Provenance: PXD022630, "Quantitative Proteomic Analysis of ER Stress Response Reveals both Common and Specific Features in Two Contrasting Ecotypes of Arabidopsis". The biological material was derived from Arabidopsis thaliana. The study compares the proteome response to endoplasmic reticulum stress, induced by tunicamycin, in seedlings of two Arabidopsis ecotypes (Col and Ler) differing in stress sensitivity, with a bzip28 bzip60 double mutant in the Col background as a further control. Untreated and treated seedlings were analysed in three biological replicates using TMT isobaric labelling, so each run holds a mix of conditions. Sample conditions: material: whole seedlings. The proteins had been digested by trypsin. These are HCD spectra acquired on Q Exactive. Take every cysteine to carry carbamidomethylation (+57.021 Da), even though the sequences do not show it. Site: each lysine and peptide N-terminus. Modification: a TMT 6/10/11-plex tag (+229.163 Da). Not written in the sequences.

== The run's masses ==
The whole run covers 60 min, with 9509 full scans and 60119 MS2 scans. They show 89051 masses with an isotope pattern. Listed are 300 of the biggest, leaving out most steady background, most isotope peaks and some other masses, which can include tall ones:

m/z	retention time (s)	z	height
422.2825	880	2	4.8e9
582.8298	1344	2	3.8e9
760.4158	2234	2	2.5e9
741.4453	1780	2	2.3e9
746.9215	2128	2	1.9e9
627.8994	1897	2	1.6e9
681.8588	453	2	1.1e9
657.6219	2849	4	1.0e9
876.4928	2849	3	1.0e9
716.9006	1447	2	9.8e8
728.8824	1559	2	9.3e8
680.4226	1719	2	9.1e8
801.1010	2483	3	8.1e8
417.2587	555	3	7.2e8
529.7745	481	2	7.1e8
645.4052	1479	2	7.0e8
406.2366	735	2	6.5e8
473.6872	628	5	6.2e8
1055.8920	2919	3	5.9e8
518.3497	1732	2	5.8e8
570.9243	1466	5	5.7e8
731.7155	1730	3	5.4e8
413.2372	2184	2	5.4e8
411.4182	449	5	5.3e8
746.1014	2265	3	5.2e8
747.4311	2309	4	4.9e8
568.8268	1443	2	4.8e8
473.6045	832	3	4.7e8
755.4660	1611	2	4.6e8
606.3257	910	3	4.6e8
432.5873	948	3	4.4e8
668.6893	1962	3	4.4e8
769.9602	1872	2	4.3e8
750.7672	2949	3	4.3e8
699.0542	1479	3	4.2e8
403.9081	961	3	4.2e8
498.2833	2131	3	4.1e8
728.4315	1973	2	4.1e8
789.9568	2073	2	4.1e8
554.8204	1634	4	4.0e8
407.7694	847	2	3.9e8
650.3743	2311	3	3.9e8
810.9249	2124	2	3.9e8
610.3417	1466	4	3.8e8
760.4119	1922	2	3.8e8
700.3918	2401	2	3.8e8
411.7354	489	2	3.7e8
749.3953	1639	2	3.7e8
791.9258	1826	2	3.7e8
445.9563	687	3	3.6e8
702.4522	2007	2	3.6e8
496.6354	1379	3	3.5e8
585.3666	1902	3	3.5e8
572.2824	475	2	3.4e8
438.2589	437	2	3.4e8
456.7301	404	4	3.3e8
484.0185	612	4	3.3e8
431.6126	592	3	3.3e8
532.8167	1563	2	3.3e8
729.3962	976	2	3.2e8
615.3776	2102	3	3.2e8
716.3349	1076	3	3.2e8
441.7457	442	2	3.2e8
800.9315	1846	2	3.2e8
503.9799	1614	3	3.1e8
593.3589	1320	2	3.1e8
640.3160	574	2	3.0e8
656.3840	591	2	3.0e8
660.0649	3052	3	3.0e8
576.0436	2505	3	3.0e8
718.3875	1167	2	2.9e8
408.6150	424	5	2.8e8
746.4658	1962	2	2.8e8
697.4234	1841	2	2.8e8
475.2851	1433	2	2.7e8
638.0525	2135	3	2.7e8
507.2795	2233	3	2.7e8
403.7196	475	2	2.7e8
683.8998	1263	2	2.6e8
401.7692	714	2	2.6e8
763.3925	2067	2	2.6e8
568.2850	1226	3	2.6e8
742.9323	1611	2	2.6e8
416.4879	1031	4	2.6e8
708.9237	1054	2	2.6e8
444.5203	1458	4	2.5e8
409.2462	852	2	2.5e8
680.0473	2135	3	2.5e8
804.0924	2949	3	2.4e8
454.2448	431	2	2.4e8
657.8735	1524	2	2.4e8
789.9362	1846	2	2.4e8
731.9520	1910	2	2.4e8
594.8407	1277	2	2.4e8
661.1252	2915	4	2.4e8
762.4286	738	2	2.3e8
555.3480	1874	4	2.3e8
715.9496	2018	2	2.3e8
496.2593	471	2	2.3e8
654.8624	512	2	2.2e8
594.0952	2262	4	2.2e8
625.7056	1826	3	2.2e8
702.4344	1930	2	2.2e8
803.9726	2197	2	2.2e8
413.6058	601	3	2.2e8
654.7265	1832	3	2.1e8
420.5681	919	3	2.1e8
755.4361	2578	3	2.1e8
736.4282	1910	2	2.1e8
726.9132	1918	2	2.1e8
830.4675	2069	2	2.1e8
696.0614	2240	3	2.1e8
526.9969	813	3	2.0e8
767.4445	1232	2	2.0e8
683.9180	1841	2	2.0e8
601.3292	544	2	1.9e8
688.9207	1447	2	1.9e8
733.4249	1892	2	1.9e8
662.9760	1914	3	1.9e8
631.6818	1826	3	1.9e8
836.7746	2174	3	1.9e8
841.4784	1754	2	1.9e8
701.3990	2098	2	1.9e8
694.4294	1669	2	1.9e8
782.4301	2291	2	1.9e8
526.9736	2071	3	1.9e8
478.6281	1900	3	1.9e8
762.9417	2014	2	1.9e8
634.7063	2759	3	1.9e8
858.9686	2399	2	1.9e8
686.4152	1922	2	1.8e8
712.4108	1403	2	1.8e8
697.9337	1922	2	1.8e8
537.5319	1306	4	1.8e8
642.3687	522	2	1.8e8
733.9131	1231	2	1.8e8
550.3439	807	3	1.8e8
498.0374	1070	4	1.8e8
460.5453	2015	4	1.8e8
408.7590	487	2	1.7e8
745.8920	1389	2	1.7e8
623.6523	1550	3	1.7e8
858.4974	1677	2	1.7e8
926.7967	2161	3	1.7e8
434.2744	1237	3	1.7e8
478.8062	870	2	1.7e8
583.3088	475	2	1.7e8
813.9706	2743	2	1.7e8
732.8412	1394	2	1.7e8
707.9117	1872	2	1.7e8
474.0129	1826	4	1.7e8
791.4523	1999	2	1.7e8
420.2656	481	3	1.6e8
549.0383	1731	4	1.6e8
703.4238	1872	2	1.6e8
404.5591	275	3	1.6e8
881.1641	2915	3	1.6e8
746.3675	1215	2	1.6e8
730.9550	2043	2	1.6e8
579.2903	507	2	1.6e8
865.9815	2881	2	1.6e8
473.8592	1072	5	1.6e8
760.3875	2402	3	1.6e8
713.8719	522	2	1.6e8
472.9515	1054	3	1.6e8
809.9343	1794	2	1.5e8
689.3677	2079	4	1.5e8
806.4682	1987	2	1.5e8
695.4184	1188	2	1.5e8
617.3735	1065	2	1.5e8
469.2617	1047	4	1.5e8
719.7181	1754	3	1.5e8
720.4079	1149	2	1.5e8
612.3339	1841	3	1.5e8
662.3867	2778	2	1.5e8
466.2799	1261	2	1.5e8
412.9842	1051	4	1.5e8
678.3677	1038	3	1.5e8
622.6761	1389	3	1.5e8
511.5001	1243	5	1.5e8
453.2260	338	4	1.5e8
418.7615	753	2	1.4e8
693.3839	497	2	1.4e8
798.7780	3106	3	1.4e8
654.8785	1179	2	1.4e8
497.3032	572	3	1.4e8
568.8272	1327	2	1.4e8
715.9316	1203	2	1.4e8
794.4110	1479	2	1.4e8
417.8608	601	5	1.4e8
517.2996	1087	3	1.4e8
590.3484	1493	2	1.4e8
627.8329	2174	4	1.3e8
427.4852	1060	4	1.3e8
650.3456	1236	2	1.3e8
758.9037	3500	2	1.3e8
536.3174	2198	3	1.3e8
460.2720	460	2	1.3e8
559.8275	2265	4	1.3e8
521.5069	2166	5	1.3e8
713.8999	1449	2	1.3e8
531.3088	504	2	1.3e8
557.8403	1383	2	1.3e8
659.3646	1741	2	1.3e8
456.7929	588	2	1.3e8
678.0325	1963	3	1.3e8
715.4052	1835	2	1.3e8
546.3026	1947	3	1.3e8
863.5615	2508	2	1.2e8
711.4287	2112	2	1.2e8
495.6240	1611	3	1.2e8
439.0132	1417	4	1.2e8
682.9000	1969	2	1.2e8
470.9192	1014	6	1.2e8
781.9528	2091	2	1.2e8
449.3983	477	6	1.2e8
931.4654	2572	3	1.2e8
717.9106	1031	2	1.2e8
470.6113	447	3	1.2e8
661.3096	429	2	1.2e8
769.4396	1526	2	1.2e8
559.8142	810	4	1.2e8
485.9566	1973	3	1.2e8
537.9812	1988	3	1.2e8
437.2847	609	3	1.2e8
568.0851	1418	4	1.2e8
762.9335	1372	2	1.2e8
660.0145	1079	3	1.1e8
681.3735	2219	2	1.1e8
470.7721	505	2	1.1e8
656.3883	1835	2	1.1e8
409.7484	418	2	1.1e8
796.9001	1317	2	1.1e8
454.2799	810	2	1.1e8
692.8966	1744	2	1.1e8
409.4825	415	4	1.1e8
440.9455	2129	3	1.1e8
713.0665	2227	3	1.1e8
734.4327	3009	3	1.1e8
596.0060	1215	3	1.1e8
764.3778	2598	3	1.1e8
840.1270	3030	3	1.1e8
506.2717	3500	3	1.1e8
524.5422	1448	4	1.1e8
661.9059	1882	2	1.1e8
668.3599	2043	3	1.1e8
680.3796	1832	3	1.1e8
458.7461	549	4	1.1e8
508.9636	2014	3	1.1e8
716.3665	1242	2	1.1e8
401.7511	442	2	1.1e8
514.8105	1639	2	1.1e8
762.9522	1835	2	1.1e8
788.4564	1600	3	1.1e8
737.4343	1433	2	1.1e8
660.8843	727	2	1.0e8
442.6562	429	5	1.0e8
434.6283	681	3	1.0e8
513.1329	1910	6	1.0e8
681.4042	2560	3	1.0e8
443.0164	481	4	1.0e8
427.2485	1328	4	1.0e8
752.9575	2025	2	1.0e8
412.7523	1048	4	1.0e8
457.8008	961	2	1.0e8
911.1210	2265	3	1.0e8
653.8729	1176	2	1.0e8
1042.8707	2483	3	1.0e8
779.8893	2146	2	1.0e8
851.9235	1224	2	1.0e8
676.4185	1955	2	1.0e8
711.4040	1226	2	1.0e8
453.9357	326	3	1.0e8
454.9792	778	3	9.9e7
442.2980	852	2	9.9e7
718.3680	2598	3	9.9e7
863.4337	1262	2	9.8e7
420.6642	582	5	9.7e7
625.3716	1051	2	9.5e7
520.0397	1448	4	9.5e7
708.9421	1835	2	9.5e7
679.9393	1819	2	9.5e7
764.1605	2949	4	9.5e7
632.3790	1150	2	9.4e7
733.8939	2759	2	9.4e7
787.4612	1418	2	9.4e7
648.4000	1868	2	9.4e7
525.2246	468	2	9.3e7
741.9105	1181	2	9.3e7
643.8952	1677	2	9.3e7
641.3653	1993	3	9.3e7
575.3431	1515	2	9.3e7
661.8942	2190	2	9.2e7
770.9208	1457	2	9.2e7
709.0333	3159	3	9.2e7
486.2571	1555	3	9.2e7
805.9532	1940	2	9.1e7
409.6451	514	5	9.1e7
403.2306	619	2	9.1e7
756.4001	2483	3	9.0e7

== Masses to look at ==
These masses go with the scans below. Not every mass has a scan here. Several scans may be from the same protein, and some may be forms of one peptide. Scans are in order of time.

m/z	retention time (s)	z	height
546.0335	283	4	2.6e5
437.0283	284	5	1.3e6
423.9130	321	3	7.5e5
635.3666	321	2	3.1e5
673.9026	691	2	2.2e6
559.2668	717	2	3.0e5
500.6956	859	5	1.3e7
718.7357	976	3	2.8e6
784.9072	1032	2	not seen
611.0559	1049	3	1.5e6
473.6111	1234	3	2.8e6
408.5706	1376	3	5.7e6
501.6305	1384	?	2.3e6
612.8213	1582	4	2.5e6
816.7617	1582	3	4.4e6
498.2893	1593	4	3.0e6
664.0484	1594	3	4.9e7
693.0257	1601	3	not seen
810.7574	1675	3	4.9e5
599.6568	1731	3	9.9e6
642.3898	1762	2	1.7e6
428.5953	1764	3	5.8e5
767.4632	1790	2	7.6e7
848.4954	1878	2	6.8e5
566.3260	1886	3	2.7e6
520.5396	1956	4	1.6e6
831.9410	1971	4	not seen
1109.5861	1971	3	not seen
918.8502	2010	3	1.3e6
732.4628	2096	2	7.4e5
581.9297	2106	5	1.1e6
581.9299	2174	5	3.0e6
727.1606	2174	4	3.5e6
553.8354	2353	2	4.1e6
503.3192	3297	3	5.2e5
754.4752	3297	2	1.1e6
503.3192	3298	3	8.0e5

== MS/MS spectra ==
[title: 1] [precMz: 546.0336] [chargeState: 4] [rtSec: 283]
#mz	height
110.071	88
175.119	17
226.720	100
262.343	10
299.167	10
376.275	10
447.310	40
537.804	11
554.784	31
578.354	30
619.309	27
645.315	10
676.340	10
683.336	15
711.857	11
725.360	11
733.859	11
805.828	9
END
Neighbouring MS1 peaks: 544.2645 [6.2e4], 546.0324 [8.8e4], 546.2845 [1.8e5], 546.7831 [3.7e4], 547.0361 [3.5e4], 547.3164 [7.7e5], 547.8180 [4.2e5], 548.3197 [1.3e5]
Sequence: RHNSATPDEQTHMAK
Confidence: 99%
Peak identities: 110.071: imm(H) | 175.119: b2+++ | 376.275: y1 | 447.310: y2 | 554.784: b8++ | 578.354: y3 | 619.309: b9++ | 683.336: b10++ | 725.360: b11-NH3++ | 733.859: b11++

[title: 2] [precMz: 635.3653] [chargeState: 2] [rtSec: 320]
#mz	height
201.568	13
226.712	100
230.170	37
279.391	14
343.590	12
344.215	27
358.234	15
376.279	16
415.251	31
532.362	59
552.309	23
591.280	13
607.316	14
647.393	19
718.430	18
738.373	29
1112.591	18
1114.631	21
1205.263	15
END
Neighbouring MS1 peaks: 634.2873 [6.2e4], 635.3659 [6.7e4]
Sequence: NAHAN[Deamidated]GVK
Confidence: 99%
Peak identities: 230.170: whole tag | 344.215: b1 | 376.279: y1 | 415.251: b2 | 532.362: y3 | 552.309: b3 | 647.393: y4 | 718.430: y5 | 738.373: b5

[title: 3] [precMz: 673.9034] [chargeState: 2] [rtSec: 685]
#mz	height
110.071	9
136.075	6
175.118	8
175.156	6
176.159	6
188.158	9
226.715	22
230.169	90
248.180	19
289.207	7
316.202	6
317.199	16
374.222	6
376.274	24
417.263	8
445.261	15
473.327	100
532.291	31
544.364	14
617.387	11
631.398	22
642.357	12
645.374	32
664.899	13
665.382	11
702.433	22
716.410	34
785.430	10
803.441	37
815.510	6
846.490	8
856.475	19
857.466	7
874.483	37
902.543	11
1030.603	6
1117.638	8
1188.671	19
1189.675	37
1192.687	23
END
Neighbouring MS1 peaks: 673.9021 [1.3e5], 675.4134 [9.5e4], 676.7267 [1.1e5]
Sequence: SGASLASAPK
Confidence: 99%
Peak identities: 230.169: whole tag | 289.207: a1 | 317.199: b1 | 374.222: b2 | 376.274: y1 | 417.263: a3 | 445.261: b3 | 473.327: y2 | 532.291: b4 | 544.364: y3 | 617.387: a5 | 631.398: y4 | 645.374: b5 | 664.899: p-H2O++ | 665.382: p-NH3++ | 702.433: y5 | 716.410: b6 | 785.430: b7-H2O | 803.441: b7 | 815.510: y6 | 846.490: a8 | 856.475: b8-H2O | 857.466: b8-H2O 13C | 874.483: b8 | 902.543: y7 | 1030.603: y9

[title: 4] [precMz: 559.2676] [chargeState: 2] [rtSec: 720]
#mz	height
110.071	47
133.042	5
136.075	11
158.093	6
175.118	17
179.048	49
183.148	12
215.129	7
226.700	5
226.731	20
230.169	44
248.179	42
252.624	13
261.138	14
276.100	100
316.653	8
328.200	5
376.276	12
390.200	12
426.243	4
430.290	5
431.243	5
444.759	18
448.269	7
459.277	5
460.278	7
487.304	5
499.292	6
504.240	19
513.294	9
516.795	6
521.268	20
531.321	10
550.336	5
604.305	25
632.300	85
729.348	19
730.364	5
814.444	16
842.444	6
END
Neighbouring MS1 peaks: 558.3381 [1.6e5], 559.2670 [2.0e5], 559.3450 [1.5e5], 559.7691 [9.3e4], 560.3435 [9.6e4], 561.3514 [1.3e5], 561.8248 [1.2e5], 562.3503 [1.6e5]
Sequence: CNQPIPC
Confidence: 99%
Peak identities: 133.042: imm(C(cam)) | 179.048: y1 | 230.169: whole tag | 276.100: y2 | 390.200: b1 | 504.240: b2 | 604.305: a3 | 632.300: b3 | 729.348: b4 | 814.444: a5 | 842.444: b5

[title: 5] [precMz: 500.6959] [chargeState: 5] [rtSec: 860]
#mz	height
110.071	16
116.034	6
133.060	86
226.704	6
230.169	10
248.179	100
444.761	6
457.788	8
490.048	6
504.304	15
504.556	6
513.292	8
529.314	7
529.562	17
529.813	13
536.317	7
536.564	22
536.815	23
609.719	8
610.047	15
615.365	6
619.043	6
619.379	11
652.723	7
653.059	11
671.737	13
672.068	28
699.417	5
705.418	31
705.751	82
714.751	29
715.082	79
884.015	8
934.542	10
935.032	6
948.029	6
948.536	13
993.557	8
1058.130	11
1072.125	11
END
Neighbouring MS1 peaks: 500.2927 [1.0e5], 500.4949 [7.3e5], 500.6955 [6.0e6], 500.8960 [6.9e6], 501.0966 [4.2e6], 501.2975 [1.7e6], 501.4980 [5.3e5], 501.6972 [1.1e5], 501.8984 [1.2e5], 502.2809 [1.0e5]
Sequence: none found

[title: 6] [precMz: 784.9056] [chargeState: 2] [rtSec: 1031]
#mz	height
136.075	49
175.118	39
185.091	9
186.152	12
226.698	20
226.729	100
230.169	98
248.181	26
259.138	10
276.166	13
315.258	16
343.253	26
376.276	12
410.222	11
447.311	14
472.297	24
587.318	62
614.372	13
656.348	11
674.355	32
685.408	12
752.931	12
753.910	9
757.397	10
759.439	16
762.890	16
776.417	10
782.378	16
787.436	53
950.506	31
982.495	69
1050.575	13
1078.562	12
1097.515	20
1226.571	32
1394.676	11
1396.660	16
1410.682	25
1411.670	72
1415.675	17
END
Sequence: LEDSIYQNTTR
Confidence: 99%
Peak identities: 136.075: imm(Y) | 175.118: y1 | 230.169: whole tag | 259.138: y2-NH3 | 276.166: y2 | 315.258: a1 | 343.253: b1 | 472.297: b2 | 587.318: b3 | 656.348: b4-H2O | 674.355: b4 | 759.439: a5 | 782.378: y6 | 787.436: b5 | 950.506: b6 | 982.495: y8 | 1050.575: a7 | 1078.562: b7 | 1097.515: y9 | 1226.571: y10 | 1394.676: b10

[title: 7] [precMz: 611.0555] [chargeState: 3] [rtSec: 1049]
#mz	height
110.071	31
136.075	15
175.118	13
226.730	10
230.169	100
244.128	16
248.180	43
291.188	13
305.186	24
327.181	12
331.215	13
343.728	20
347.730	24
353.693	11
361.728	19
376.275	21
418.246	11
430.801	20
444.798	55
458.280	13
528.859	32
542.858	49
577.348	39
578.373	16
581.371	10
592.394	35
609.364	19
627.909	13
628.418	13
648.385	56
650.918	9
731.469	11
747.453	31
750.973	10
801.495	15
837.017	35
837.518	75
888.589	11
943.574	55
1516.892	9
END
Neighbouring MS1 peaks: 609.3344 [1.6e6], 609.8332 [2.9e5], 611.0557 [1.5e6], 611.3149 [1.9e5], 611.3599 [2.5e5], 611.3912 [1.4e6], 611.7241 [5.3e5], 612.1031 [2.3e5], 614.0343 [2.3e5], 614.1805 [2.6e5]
Sequence: TSLKPVVAGGSK
Confidence: 99%
Peak identities: 230.169: whole tag | 331.215: b1 | 376.275: y1 | 418.246: b2 | 444.798: b4++ | 542.858: b6++ | 577.348: y4 | 592.394: b7++ | 627.909: b8++ | 628.418: b8++ 13C | 648.385: y5 | 650.918: y9++ | 747.453: y6 | 750.973: y11++ | 888.589: b4 | 943.574: y8

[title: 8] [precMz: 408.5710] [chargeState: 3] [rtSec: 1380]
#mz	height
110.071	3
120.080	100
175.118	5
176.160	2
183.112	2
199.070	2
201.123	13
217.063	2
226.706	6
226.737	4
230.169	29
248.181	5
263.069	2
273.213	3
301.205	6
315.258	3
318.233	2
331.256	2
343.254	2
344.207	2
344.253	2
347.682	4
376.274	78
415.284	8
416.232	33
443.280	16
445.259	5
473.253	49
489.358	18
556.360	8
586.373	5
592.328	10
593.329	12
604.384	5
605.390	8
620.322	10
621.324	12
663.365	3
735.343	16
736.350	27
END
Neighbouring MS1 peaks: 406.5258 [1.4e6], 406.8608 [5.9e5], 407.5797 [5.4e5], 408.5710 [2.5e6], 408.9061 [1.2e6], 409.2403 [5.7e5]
Sequence: ADGFDLK
Confidence: 99%
Peak identities: 120.080: imm(F) | 230.169: whole tag | 273.213: a1 | 301.205: b1 | 376.274: y1 | 416.232: b2 | 445.259: a3 | 473.253: b3 | 489.358: y2 | 586.373: y3-H2O | 592.328: a4 | 604.384: y3 | 620.322: b4 | 735.343: b5

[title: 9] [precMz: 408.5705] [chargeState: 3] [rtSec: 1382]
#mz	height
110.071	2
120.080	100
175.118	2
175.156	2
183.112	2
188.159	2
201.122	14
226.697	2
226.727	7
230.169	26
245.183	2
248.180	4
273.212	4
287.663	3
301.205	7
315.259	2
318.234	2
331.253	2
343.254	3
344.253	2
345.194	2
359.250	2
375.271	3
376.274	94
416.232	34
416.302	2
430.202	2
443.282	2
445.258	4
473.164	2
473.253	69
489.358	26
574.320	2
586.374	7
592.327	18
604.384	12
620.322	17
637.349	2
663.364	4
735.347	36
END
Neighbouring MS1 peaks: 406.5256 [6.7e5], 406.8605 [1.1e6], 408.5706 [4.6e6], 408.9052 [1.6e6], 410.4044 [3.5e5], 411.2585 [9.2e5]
The same precursor as scan 8 and at about the same time. Shared peaks include that scan's b1, b2, b3, b4, b5, y1, y2 and y3.
Sequence: ADGFDLK
Confidence: 99%
Peak identities: 120.080: imm(F) | 230.169: whole tag | 245.183: y2++ | 273.212: a1 | 301.205: b1 | 359.250: y1-NH3 | 376.274: y1 | 416.232: b2 | 445.258: a3 | 473.253: b3 | 489.358: y2 | 586.374: y3-H2O | 592.327: a4 | 604.384: y3 | 620.322: b4 | 735.347: b5

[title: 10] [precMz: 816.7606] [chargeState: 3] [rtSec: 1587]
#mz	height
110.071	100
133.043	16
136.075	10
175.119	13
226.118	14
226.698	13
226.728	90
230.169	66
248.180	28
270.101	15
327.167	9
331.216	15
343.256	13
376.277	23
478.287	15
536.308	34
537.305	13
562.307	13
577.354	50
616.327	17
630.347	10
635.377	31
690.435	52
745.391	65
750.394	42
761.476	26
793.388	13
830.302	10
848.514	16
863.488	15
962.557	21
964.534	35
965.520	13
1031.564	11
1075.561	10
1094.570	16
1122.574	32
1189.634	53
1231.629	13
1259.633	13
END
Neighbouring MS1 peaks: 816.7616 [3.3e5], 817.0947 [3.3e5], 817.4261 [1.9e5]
Sequence: TFVIASNCHPQTIDVCK
Confidence: 99%
Peak identities: 110.071: imm(H) | 133.043: imm(C(cam)) | 226.118: int(PQ) | 230.169: whole tag | 327.167: int(PQT) | 331.216: b1 | 376.277: y1 | 478.287: b2 | 536.308: y2 | 537.305: y2 13C | 577.354: b3 | 630.347: b9++ | 635.377: y3 | 690.435: b4 | 750.394: y4 | 761.476: b5 | 793.388: b12++ | 848.514: b6 | 863.488: y5 | 962.557: b7 | 964.534: y6 | 1075.561: y7-NH3 | 1122.574: b8 | 1189.634: y8 | 1259.633: b9

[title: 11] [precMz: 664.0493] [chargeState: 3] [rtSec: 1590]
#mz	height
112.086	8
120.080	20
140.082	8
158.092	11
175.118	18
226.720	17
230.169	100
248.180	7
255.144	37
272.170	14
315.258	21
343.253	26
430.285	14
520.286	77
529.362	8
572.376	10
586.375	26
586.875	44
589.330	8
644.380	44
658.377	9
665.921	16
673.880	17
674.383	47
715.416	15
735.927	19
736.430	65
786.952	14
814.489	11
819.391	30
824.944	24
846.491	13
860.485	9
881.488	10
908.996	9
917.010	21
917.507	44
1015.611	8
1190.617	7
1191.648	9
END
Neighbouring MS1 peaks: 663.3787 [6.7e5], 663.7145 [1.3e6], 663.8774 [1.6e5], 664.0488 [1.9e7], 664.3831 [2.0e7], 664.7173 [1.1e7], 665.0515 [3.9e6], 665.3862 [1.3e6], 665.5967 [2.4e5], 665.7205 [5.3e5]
Sequence: ISVDAVKPSDTFPR
Confidence: 99%
Peak identities: 112.086: imm(R-NH3) | 120.080: imm(F) | 158.092: y1-NH3 | 175.118: y1 | 230.169: whole tag | 255.144: y2-NH3 | 272.170: y2 | 315.258: a1 | 343.253: b1 | 430.285: b2 | 520.286: y4 | 586.375: b7++ | 644.380: b4 | 658.377: p-NH3+++ | 673.880: y10++ | 715.416: b5 | 735.927: b10++ | 814.489: b6 | 819.391: y7

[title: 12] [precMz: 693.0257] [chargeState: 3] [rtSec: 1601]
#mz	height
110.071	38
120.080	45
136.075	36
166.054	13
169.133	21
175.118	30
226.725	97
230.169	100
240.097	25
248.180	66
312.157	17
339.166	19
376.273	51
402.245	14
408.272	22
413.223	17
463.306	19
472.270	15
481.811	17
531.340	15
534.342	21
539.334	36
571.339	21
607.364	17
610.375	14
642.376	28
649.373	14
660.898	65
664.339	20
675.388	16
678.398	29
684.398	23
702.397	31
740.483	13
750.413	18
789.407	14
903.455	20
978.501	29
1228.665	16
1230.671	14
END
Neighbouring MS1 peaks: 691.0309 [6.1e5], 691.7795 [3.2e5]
Sequence: TYIAM[Oxidation]MGSGGLTDASK
Confidence: 80%
Alternative assignments: TYIAMM[Oxidation]GSGGLTDASK (10%)
Same sequence; the site is what is uncertain.
Peak identities (first sequence): 136.075: imm(Y) | 230.169: whole tag | 376.273: y1 | 463.306: y2 | 534.342: y3 | 607.364: b3 | 649.373: y4 | 678.398: b4 | 750.413: y5

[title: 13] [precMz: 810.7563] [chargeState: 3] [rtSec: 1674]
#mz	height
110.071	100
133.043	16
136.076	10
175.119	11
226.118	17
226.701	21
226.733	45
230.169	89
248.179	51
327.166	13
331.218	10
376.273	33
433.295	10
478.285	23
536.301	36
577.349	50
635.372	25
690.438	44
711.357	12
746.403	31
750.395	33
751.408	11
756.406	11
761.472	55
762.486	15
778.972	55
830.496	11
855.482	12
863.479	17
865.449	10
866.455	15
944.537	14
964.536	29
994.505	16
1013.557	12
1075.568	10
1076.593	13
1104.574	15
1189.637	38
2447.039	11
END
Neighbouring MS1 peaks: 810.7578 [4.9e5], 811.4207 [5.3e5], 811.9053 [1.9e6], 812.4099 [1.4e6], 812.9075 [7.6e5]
Relative to scan 10, this peptide measures about 18.01 Da lighter. Shared peaks include that scan's b5, y1, y2, y3, y4, y5, y6 and y8. Moved by the same mass: scan 10's b6 to 830.496, b7 to 944.537, b8 to 1104.574.
Sequence: TFVIAS[Dehydrated]NCHPQTIDVCK
Confidence: 90%
Peak identities: 110.071: imm(H) | 133.043: imm(C(cam)) | 226.118: int(PQ) | 230.169: whole tag | 327.166: int(PQT) | 331.218: b1 | 376.273: y1 | 478.285: b2 | 536.301: y2 | 577.349: b3 | 635.372: y3 | 690.438: b4 | 750.395: y4 | 751.408: y4 13C | 761.472: b5 | 762.486: b5 13C | 830.496: b6 | 863.479: y5 | 944.537: b7 | 964.536: y6 | 1075.568: y7-NH3 | 1104.574: b8 | 1189.637: y8

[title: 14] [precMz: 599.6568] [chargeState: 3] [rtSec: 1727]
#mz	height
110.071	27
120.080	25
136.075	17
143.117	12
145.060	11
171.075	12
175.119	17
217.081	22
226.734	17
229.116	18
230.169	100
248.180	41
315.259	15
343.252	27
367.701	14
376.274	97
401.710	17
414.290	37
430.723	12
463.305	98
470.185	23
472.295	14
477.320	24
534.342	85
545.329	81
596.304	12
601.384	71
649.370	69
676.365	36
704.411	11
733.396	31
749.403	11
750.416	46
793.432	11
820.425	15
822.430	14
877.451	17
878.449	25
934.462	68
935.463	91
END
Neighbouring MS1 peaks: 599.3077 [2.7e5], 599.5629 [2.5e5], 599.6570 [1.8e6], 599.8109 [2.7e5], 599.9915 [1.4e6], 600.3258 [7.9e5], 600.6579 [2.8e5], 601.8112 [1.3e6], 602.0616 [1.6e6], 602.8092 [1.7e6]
Sequence: IAMMGSGGLTDASK
Confidence: 99%
Peak identities: 145.060: int(GS) | 217.081: int(TD) | 230.169: whole tag | 315.259: a1 | 343.252: b1 | 376.274: y1 | 414.290: b2 | 463.305: y2 | 534.342: y3 | 545.329: b3 | 649.370: y4 | 676.365: b4 | 733.396: b5 | 750.416: y5 | 820.425: b6 | 877.451: b7 | 934.462: b8

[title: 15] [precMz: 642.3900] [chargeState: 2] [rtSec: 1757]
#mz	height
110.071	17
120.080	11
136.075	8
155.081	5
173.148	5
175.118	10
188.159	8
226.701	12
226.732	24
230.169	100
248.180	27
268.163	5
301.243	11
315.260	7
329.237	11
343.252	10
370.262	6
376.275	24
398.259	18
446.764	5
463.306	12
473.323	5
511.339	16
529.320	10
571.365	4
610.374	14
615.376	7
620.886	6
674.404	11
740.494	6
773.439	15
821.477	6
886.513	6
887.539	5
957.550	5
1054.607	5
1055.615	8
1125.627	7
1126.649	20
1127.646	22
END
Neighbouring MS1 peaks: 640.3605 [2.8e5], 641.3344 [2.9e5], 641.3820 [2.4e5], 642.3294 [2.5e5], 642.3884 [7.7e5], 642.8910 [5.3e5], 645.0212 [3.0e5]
Sequence: PALYFSK
Confidence: 99%
Peak identities: 120.080: imm(F) | 136.075: imm(Y) | 230.169: whole tag | 370.262: a2 | 376.275: y1 | 398.259: b2 | 463.306: y2 | 511.339: b3 | 610.374: y3 | 674.404: b4 | 773.439: y4 | 821.477: b5 | 886.513: y5 | 957.550: y6

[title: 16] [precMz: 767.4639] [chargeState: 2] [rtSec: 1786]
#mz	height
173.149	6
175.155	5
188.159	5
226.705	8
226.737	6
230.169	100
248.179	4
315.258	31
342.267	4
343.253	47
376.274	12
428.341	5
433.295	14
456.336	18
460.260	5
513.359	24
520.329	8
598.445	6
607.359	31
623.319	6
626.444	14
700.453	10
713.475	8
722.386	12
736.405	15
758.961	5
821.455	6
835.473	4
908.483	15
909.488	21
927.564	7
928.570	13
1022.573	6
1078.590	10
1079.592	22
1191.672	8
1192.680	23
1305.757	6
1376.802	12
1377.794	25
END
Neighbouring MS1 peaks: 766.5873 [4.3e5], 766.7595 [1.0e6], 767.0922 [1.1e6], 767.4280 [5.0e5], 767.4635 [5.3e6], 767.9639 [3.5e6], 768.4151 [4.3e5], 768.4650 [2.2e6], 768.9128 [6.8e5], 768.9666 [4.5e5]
Sequence: IIGISVDSSGK
Confidence: 99%
Peak identities: 230.169: whole tag | 315.258: a1 | 343.253: b1 | 376.274: y1 | 428.341: a2 | 433.295: y2 | 456.336: b2 | 513.359: b3 | 520.329: y3 | 598.445: a4 | 607.359: y4 | 626.444: b4 | 713.475: b5 | 722.386: y5 | 821.455: y6 | 908.483: y7 | 927.564: b7 | 1078.590: y9 | 1191.672: y10

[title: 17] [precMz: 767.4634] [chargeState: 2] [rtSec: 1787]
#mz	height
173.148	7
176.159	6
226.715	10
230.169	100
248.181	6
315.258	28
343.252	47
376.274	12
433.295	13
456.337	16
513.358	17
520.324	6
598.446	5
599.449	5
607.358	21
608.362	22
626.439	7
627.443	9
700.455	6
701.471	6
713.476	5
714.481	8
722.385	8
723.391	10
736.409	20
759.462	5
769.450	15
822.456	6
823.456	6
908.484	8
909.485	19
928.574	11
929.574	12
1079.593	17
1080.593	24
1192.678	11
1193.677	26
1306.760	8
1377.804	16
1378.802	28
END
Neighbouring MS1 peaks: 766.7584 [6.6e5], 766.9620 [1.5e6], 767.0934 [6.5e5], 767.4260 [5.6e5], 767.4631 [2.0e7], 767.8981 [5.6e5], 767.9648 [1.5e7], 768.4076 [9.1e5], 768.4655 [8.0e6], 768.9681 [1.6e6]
The same precursor as scan 16 and at about the same time. The peaks in common include that scan's b4, b5, y1, y2, y3, y4, y5 and y7.
Sequence: IIGISVDSSGK
Confidence: 99%
Peak identities: 230.169: whole tag | 315.258: a1 | 343.252: b1 | 376.274: y1 | 433.295: y2 | 456.337: b2 | 513.358: b3 | 520.324: y3 | 598.446: a4 | 607.358: y4 | 626.439: b4 | 713.476: b5 | 722.385: y5 | 908.484: y7

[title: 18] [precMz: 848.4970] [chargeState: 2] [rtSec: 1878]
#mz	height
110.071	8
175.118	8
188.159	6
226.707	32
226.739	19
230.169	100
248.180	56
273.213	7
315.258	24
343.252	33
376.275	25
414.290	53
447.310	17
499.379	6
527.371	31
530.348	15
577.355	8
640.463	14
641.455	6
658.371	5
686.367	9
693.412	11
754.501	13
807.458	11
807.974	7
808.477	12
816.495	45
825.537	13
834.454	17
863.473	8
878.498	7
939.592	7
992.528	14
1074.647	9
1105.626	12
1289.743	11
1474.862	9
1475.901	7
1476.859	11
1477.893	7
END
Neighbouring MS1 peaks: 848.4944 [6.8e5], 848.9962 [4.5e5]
Sequence: IAILNANYM[Oxidation]AK
Confidence: 99%
Peak identities: 230.169: whole tag | 315.258: a1 | 343.252: b1 | 376.275: y1 | 414.290: b2 | 447.310: y2 | 499.379: a3 | 527.371: b3 | 530.348: y3-CH4SO | 640.463: b4 | 693.412: y4-CH4SO | 754.501: b5 | 807.458: y5-CH4SO | 816.495: p-CH4SO++ | 825.537: b6 | 878.498: y6-CH4SO | 939.592: b7 | 992.528: y7-CH4SO | 1105.626: y8-CH4SO | 1289.743: y10-CH4SO

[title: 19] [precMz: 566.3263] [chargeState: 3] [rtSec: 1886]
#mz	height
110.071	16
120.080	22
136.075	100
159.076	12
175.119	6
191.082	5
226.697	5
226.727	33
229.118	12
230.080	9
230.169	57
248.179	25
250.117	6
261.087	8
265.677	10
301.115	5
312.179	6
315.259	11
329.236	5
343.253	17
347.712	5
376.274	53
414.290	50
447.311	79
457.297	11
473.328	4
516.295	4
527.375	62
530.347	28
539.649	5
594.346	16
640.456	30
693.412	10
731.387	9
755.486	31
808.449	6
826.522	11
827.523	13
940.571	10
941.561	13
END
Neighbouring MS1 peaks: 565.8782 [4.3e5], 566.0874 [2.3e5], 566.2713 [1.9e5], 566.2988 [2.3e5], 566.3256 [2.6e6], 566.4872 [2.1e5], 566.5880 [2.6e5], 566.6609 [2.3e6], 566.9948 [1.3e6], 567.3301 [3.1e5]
Relative to scan 18, this peptide measures about 0.98 Da heavier. The peaks in common include that scan's b1, b2, b3, b4, y1 and y2. Shifted by that mass: that scan's b5 to 755.486, b6 to 826.522, b7 to 940.571.
Sequence: IAILN[Deamidated]ANYM[Oxidation]AK
Confidence: 98%
Peak identities: 136.075: imm(Y) | 229.118: int(LN[Deamidated]) | 230.169: whole tag | 301.115: int(N[Deamidated]AN) | 315.259: a1 | 343.253: b1 | 376.274: y1 | 414.290: b2 | 447.311: y2 | 527.375: b3 | 530.347: y3-CH4SO | 594.346: y3 | 640.456: b4 | 693.412: y4-CH4SO | 755.486: b5 | 826.522: b6 | 940.571: b7

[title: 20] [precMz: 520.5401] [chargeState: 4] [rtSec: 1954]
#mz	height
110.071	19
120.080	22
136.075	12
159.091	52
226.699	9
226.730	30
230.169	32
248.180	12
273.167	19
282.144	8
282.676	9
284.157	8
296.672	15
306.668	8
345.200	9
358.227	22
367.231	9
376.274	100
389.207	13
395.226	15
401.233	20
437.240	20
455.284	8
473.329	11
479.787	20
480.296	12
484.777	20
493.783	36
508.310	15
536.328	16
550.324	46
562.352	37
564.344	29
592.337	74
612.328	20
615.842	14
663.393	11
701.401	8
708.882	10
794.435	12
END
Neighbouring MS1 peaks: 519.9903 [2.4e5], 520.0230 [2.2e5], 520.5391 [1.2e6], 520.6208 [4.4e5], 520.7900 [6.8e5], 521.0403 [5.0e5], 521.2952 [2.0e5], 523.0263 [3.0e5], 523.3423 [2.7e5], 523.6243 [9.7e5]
Sequence: GAPHPPSLLMADTWK
Confidence: 99%
Peak identities: 110.071: imm(H) | 159.091: imm(W) | 230.169: whole tag | 273.167: y2-NH3++ | 282.144: int(PPS) | 296.672: b4++ | 345.200: b5++ | 358.227: b2 | 376.274: y1 | 395.226: int(PPSL) | 437.240: b7++ | 455.284: b3 | 484.777: b8-H2O++ | 493.783: b8++ | 508.310: int(PPSLL) | 550.324: b9++ | 562.352: y2 | 564.344: a4 | 592.337: b4 | 615.842: b10++ | 663.393: y3 | 708.882: b12++

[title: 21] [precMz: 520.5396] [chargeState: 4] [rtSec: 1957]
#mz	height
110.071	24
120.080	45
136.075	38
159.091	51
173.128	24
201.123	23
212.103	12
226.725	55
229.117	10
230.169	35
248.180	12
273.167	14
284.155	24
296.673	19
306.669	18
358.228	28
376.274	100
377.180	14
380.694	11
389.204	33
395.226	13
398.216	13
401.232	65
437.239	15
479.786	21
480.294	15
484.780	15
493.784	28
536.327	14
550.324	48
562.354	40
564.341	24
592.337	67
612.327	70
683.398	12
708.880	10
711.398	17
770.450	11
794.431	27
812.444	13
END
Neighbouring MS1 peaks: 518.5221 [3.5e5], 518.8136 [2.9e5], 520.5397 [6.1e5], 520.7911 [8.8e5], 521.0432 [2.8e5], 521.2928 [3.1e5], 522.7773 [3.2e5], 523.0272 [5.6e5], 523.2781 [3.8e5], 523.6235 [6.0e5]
The same precursor as scan 20 and at about the same time. Recurring here: scan 20's b4, b4++, b7++, b8++, b9++, b12++, y1 and y2.
Sequence: GAPHPPSLLMADTWK
Confidence: 99%
Peak identities: 110.071: imm(H) | 159.091: imm(W) | 173.128: int(SL-CO) | 201.123: int(SL) | 230.169: whole tag | 273.167: y2-NH3++ | 296.673: b4++ | 358.228: b2 | 376.274: y1 | 395.226: int(PPSL) | 437.239: b7++ | 484.780: b8-H2O++ | 493.784: b8++ | 550.324: b9++ | 562.354: y2 | 564.341: a4 | 592.337: b4 | 708.880: b12++

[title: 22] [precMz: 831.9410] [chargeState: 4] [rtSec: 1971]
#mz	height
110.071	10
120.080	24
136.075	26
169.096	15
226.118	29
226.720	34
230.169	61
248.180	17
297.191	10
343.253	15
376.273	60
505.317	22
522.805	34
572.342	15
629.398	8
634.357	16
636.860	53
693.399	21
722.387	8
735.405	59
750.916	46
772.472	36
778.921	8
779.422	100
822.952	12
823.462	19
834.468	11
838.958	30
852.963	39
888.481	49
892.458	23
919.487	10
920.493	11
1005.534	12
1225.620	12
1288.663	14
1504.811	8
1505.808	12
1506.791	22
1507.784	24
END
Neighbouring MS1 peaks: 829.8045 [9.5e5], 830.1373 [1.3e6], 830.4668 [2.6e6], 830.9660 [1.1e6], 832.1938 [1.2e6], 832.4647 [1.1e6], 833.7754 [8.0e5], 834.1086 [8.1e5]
Sequence: KEVNDVELDGFAPAGVGYGNVTEEK
Confidence: 99%
Peak identities: 120.080: imm(F) | 136.075: imm(Y) | 169.096: int(AP) | 226.118: int(PAG) | 230.169: whole tag | 376.273: y1 | 505.317: y2 | 522.805: b5++ | 572.342: b6++ | 634.357: y3 | 636.860: b7++ | 693.399: b8++ | 735.405: y4 | 750.916: b9++ | 779.422: b10++ | 834.468: y5 | 852.963: b11++ | 888.481: b12++ | 1005.534: y7 | 1225.620: y9

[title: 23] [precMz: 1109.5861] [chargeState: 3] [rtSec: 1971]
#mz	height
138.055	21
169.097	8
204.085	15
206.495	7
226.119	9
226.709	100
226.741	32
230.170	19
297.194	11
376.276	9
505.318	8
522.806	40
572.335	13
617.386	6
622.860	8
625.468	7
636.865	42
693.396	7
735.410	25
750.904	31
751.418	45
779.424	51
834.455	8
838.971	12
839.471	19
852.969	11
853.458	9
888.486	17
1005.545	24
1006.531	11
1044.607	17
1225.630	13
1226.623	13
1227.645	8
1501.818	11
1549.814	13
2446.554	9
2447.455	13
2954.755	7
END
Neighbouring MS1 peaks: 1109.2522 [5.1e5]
Sequence: KEVNDVELDGFAPAGVGYGNVTEEK selected as M+2
Confidence: 99%
Peak identities: 169.097: int(AP) | 226.119: int(PAG) | 230.170: whole tag | 376.276: y1 | 505.318: y2 | 522.806: b5++ | 572.335: b6++ | 636.865: b7++ | 693.396: b8++ | 735.410: y4 | 750.904: b9++ | 751.418: b9++ 13C | 779.424: b10++ | 834.455: y5 | 852.969: b11++ | 853.458: b11++ 13C | 888.486: b12++ | 1005.545: y7 | 1044.607: b5 | 1225.630: y9 | 1226.623: y9 13C | 1227.645: y9 13C2 | 1549.814: y13

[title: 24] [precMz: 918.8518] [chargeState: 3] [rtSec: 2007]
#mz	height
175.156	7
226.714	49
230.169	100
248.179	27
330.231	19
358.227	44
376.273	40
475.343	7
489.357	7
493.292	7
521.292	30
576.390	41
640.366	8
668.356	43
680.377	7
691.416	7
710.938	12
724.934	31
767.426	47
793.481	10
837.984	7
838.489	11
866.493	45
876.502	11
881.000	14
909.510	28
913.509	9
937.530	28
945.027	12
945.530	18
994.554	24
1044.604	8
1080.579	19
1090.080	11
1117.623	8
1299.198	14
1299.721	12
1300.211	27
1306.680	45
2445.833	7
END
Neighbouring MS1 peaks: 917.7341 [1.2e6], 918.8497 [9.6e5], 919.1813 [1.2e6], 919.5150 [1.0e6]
Sequence: QYFVVAGPKPEGFGQDSLK
Confidence: 99%
Peak identities: 230.169: whole tag | 330.231: a1 | 358.227: b1 | 376.273: y1 | 489.357: y2 | 493.292: a2 | 521.292: b2 | 576.390: y3 | 640.366: a3 | 668.356: b3 | 691.416: y4 | 724.934: b9++ | 767.426: b4 | 837.984: b11++ | 838.489: a5 | 866.493: b5 | 876.502: y6 | 881.000: y12++ | 909.510: y13++ | 937.530: b6 | 945.027: y14++ | 945.530: y14++ 13C | 994.554: b7 | 1080.579: y8 | 1090.080: b16++ | 1117.623: y17++ | 1306.680: y10

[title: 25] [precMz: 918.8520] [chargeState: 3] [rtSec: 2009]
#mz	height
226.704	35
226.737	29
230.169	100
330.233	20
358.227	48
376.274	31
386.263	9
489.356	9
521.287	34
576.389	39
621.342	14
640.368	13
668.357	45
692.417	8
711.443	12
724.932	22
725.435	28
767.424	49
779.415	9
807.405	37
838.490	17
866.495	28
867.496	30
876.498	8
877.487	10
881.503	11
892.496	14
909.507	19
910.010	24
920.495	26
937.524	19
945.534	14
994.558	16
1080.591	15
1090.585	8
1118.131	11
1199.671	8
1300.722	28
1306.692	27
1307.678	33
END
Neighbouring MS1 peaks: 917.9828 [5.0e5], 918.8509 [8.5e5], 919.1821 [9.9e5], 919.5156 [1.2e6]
Same precursor as scan 24 and at about the same time. Recurring here: scan 24's b9++, y1, y2, y3, y6, y8, y10 and y13++.
Sequence: QYFVVAGPKPEGFGQDSLK
Confidence: 99%
Peak identities: 230.169: whole tag | 330.233: a1 | 358.227: b1 | 376.274: y1 | 489.356: y2 | 521.287: b2 | 576.389: y3 | 640.368: a3 | 668.357: b3 | 724.932: b9++ | 725.435: b9++ 13C | 767.424: b4 | 838.490: a5 | 866.495: b5 | 867.496: b5 13C | 876.498: y6 | 909.507: y13++ | 910.010: y13++ 13C | 920.495: b6-NH3 | 937.524: b6 | 994.558: b7 | 1080.591: y8 | 1306.692: y10 | 1307.678: y10 13C

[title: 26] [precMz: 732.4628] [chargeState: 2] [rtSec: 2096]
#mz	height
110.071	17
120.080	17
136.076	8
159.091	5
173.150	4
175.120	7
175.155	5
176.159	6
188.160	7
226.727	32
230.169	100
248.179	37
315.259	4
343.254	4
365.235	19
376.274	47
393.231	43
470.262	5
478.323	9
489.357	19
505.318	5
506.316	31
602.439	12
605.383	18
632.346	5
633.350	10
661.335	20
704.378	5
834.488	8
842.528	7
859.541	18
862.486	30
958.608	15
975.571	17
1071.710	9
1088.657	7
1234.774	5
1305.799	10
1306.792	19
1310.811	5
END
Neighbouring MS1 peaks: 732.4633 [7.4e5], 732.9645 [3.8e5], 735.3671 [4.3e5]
Sequence: YIVQEIIK
Confidence: 95%
Peak identities: 136.076: imm(Y) | 230.169: whole tag | 365.235: a1 | 376.274: y1 | 393.231: b1 | 470.262: int(IVQE) | 478.323: a2 | 489.357: y2 | 506.316: b2 | 602.439: y3 | 605.383: b3 | 834.488: a5 | 859.541: y5 | 862.486: b5 | 958.608: y6 | 975.571: b6 | 1088.657: b7

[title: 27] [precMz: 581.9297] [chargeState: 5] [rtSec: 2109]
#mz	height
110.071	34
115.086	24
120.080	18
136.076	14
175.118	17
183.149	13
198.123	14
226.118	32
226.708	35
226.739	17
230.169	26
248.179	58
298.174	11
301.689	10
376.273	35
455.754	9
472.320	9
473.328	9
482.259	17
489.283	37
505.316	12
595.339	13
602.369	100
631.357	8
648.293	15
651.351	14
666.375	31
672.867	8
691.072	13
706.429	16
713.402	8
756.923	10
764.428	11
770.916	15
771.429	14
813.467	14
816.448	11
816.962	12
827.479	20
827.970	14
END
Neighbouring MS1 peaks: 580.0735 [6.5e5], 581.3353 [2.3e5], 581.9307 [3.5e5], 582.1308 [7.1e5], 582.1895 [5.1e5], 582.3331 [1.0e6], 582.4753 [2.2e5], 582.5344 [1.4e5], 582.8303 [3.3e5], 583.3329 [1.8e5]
Sequence: N[Deamidated]HLAPFLPSHPVIPTGGIPQPEK
Confidence: 90%
Peak identities: 110.071: imm(H) | 120.080: imm(F) | 198.123: int(PQ-CO) | 226.118: int(PQ) | 230.169: whole tag | 298.174: b3++ | 301.689: y3++ | 376.273: y1 | 455.754: b6++ | 482.259: b2 | 505.316: y2 | 595.339: b3 | 602.369: y3 | 631.357: int(PSHPVI) | 666.375: b4 | 672.867: b10++ | 713.402: y4-NH3 | 770.916: b12++ | 771.429: b12++ 13C | 827.479: y5

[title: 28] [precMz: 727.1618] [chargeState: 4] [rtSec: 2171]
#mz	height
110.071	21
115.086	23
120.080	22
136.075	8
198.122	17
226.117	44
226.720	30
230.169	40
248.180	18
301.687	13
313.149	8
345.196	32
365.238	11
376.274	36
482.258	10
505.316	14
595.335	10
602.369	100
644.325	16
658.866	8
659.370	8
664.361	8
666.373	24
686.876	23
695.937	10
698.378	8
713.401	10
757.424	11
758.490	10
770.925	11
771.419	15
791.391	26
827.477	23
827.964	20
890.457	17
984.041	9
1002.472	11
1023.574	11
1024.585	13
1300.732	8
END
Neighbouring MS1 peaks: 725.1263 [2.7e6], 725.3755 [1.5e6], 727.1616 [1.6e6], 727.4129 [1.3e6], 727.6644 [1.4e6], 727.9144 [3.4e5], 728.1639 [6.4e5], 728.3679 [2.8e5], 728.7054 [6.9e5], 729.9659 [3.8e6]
Same neutral mass as scan 27, at another charge. Shared peaks include scan 27's b3, b4, b12++, y1, y2, y3, y3++ and y5.
Sequence: N[Deamidated]HLAPFLPSHPVIPTGGIPQPEK
Confidence: 90%
Peak identities: 110.071: imm(H) | 120.080: imm(F) | 198.122: int(PQ-CO) | 226.117: int(PQ) | 230.169: whole tag | 301.687: y3++ | 313.149: int(PTGG) | 345.196: b1 | 376.274: y1 | 482.258: b2 | 505.316: y2 | 595.335: b3 | 602.369: y3 | 666.373: b4 | 713.401: y4-NH3 | 770.925: b12++ | 771.419: b12++ 13C | 827.477: y5 | 1023.574: b7 | 1024.585: b7 13C

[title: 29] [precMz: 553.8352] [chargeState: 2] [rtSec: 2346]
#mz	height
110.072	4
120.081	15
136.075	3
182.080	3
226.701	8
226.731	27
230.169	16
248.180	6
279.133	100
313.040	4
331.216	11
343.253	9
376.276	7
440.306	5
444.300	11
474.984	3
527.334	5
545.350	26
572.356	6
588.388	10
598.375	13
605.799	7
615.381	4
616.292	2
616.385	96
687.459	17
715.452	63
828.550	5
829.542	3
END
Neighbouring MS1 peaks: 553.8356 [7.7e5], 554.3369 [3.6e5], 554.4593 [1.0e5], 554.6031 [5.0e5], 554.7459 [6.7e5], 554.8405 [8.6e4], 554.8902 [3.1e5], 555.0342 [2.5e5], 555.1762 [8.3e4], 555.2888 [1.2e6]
Sequence: TITAVIPY
Confidence: 99%
Peak identities: 136.075: imm(Y) | 182.080: y1 | 230.169: whole tag | 279.133: y2 | 331.216: b1 | 444.300: b2 | 527.334: b3-H2O | 545.350: b3 | 588.388: a4 | 598.375: b4-H2O | 616.385: b4 | 687.459: a5 | 715.452: b5

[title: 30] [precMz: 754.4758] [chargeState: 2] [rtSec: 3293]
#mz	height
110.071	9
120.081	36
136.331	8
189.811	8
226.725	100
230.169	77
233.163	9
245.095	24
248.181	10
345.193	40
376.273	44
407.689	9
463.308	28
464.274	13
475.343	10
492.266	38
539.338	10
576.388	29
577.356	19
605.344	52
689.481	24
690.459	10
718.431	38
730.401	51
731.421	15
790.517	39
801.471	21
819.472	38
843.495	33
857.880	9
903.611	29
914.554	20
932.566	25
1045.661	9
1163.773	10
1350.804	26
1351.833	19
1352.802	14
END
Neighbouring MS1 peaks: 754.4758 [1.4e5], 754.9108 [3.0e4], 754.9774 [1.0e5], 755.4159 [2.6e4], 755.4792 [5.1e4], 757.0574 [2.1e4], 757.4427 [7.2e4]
Sequence: DFLLTLLSK
Confidence: 99%
Peak identities: 120.081: imm(F) | 230.169: whole tag | 345.193: b1 | 376.273: y1 | 463.308: y2 | 464.274: a2 | 492.266: b2 | 576.388: y3 | 577.356: a3 | 605.344: b3 | 689.481: y4 | 718.431: b4 | 790.517: y5 | 801.471: b5-H2O | 819.472: b5 | 903.611: y6 | 914.554: b6-H2O | 932.566: b6 | 1045.661: b7 | 1163.773: y8

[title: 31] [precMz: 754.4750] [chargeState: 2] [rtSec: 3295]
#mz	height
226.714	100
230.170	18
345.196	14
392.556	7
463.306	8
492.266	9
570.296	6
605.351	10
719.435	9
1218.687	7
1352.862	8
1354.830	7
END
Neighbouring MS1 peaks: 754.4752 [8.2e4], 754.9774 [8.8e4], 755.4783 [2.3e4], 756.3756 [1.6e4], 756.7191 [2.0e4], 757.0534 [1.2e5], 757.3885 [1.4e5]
Same precursor as scan 30 and at about the same time. Shared peaks include that scan's b1, b2, b3 and y2.
Sequence: DFLLTLLSK
Confidence: 99%
Peak identities: 230.170: whole tag | 345.196: b1 | 463.306: y2 | 492.266: b2 | 605.351: b3

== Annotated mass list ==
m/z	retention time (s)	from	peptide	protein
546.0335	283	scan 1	RHNSATPDEQTHMAK	GLDP1
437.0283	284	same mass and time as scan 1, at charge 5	RHNSATPDEQTHMAK	GLDP1
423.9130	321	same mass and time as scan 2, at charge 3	NAHAN[Deamidated]GVK	GLDP1 (or a close relative)
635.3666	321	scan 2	NAHAN[Deamidated]GVK	GLDP1 (or a close relative)
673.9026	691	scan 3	SGASLASAPK	RAE1
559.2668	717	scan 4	CNQPIPC	RAE1
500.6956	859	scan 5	not assigned	-
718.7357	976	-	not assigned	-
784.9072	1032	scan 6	LEDSIYQNTTR	PRS5
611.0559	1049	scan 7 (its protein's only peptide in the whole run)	TSLKPVVAGGSK	WDL4 (rests on one peptide)
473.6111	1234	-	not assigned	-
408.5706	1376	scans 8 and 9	ADGFDLK	GLDP1 (or a close relative)
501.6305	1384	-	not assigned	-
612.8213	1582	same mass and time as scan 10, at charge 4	TFVIASNCHPQTIDVCK	GLDP1 (or a close relative)
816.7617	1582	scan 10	TFVIASNCHPQTIDVCK	GLDP1 (or a close relative)
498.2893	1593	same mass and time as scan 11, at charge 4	ISVDAVKPSDTFPR	GLDP1
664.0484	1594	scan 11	ISVDAVKPSDTFPR	GLDP1
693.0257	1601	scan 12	TYIAM[Oxidation]MGSGGLTDASK (site uncertain)	GLDP1 (or a close relative)
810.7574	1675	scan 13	TFVIAS[Dehydrated]NCHPQTIDVCK	GLDP1 (or a close relative)
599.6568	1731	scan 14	IAMMGSGGLTDASK	GLDP1 (or a close relative)
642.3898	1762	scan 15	PALYFSK	ANN4
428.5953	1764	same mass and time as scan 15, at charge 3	PALYFSK	ANN4
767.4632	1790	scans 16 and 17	IIGISVDSSGK	GLDP1
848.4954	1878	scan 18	IAILNANYM[Oxidation]AK	GLDP1 (or a close relative)
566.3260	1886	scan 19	IAILN[Deamidated]ANYM[Oxidation]AK	GLDP1 (or a close relative)
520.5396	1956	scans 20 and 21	GAPHPPSLLMADTWK	GLDP1 (or a close relative)
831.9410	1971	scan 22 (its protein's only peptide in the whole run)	KEVNDVELDGFAPAGVGYGNVTEEK	BPG2 (rests on one peptide)
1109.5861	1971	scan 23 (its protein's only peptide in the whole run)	KEVNDVELDGFAPAGVGYGNVTEEK selected as M+2	BPG2 (rests on one peptide)
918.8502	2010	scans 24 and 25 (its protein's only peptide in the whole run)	QYFVVAGPKPEGFGQDSLK	KTI4 (rests on one peptide)
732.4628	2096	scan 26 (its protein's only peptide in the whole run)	YIVQEIIK	RFC3 (rests on one peptide)
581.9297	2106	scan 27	N[Deamidated]HLAPFLPSHPVIPTGGIPQPEK	GLDP1
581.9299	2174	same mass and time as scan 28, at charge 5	N[Deamidated]HLAPFLPSHPVIPTGGIPQPEK	GLDP1
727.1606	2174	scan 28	N[Deamidated]HLAPFLPSHPVIPTGGIPQPEK	GLDP1
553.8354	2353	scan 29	TITAVIPY	PRS5
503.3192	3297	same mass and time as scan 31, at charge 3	DFLLTLLSK	ANN4
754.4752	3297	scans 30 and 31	DFLLTLLSK	ANN4
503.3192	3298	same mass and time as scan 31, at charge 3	DFLLTLLSK	ANN4

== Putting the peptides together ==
- Scans 1, 2, 8, 9, 10, 11, 12, 13, 14, 16, 17, 18, 19, 20, 21, 27 and 28: 11 peptides of Glycine dehydrogenase (decarboxylating) 1, mitochondrial (GLDP1, Q94B78). These scans cover residues 68-96, 238-254, 257-263, 302-309, 368-378, 794-816, 839-865 and 970-984 of its 1037 residues. 7 of the peptides could also come from a close relative.
- Scans 3 and 4: 2 peptides of Protein RAE1 (RAE1, Q38942). These scans cover residues 57-66 and 287-293 of its 349 residues.
- Scans 6 and 29: 2 peptides of Ribose-phosphate pyrophosphokinase 5, chloroplastic (PRS5, O64888). These scans cover residues 67-77 and 158-165 of its 394 residues.
- Scans 15, 30 and 31: 2 peptides of Annexin D4 (ANN4, Q9ZVJ6). These scans cover residues 242-248 and 309-317 of its 319 residues.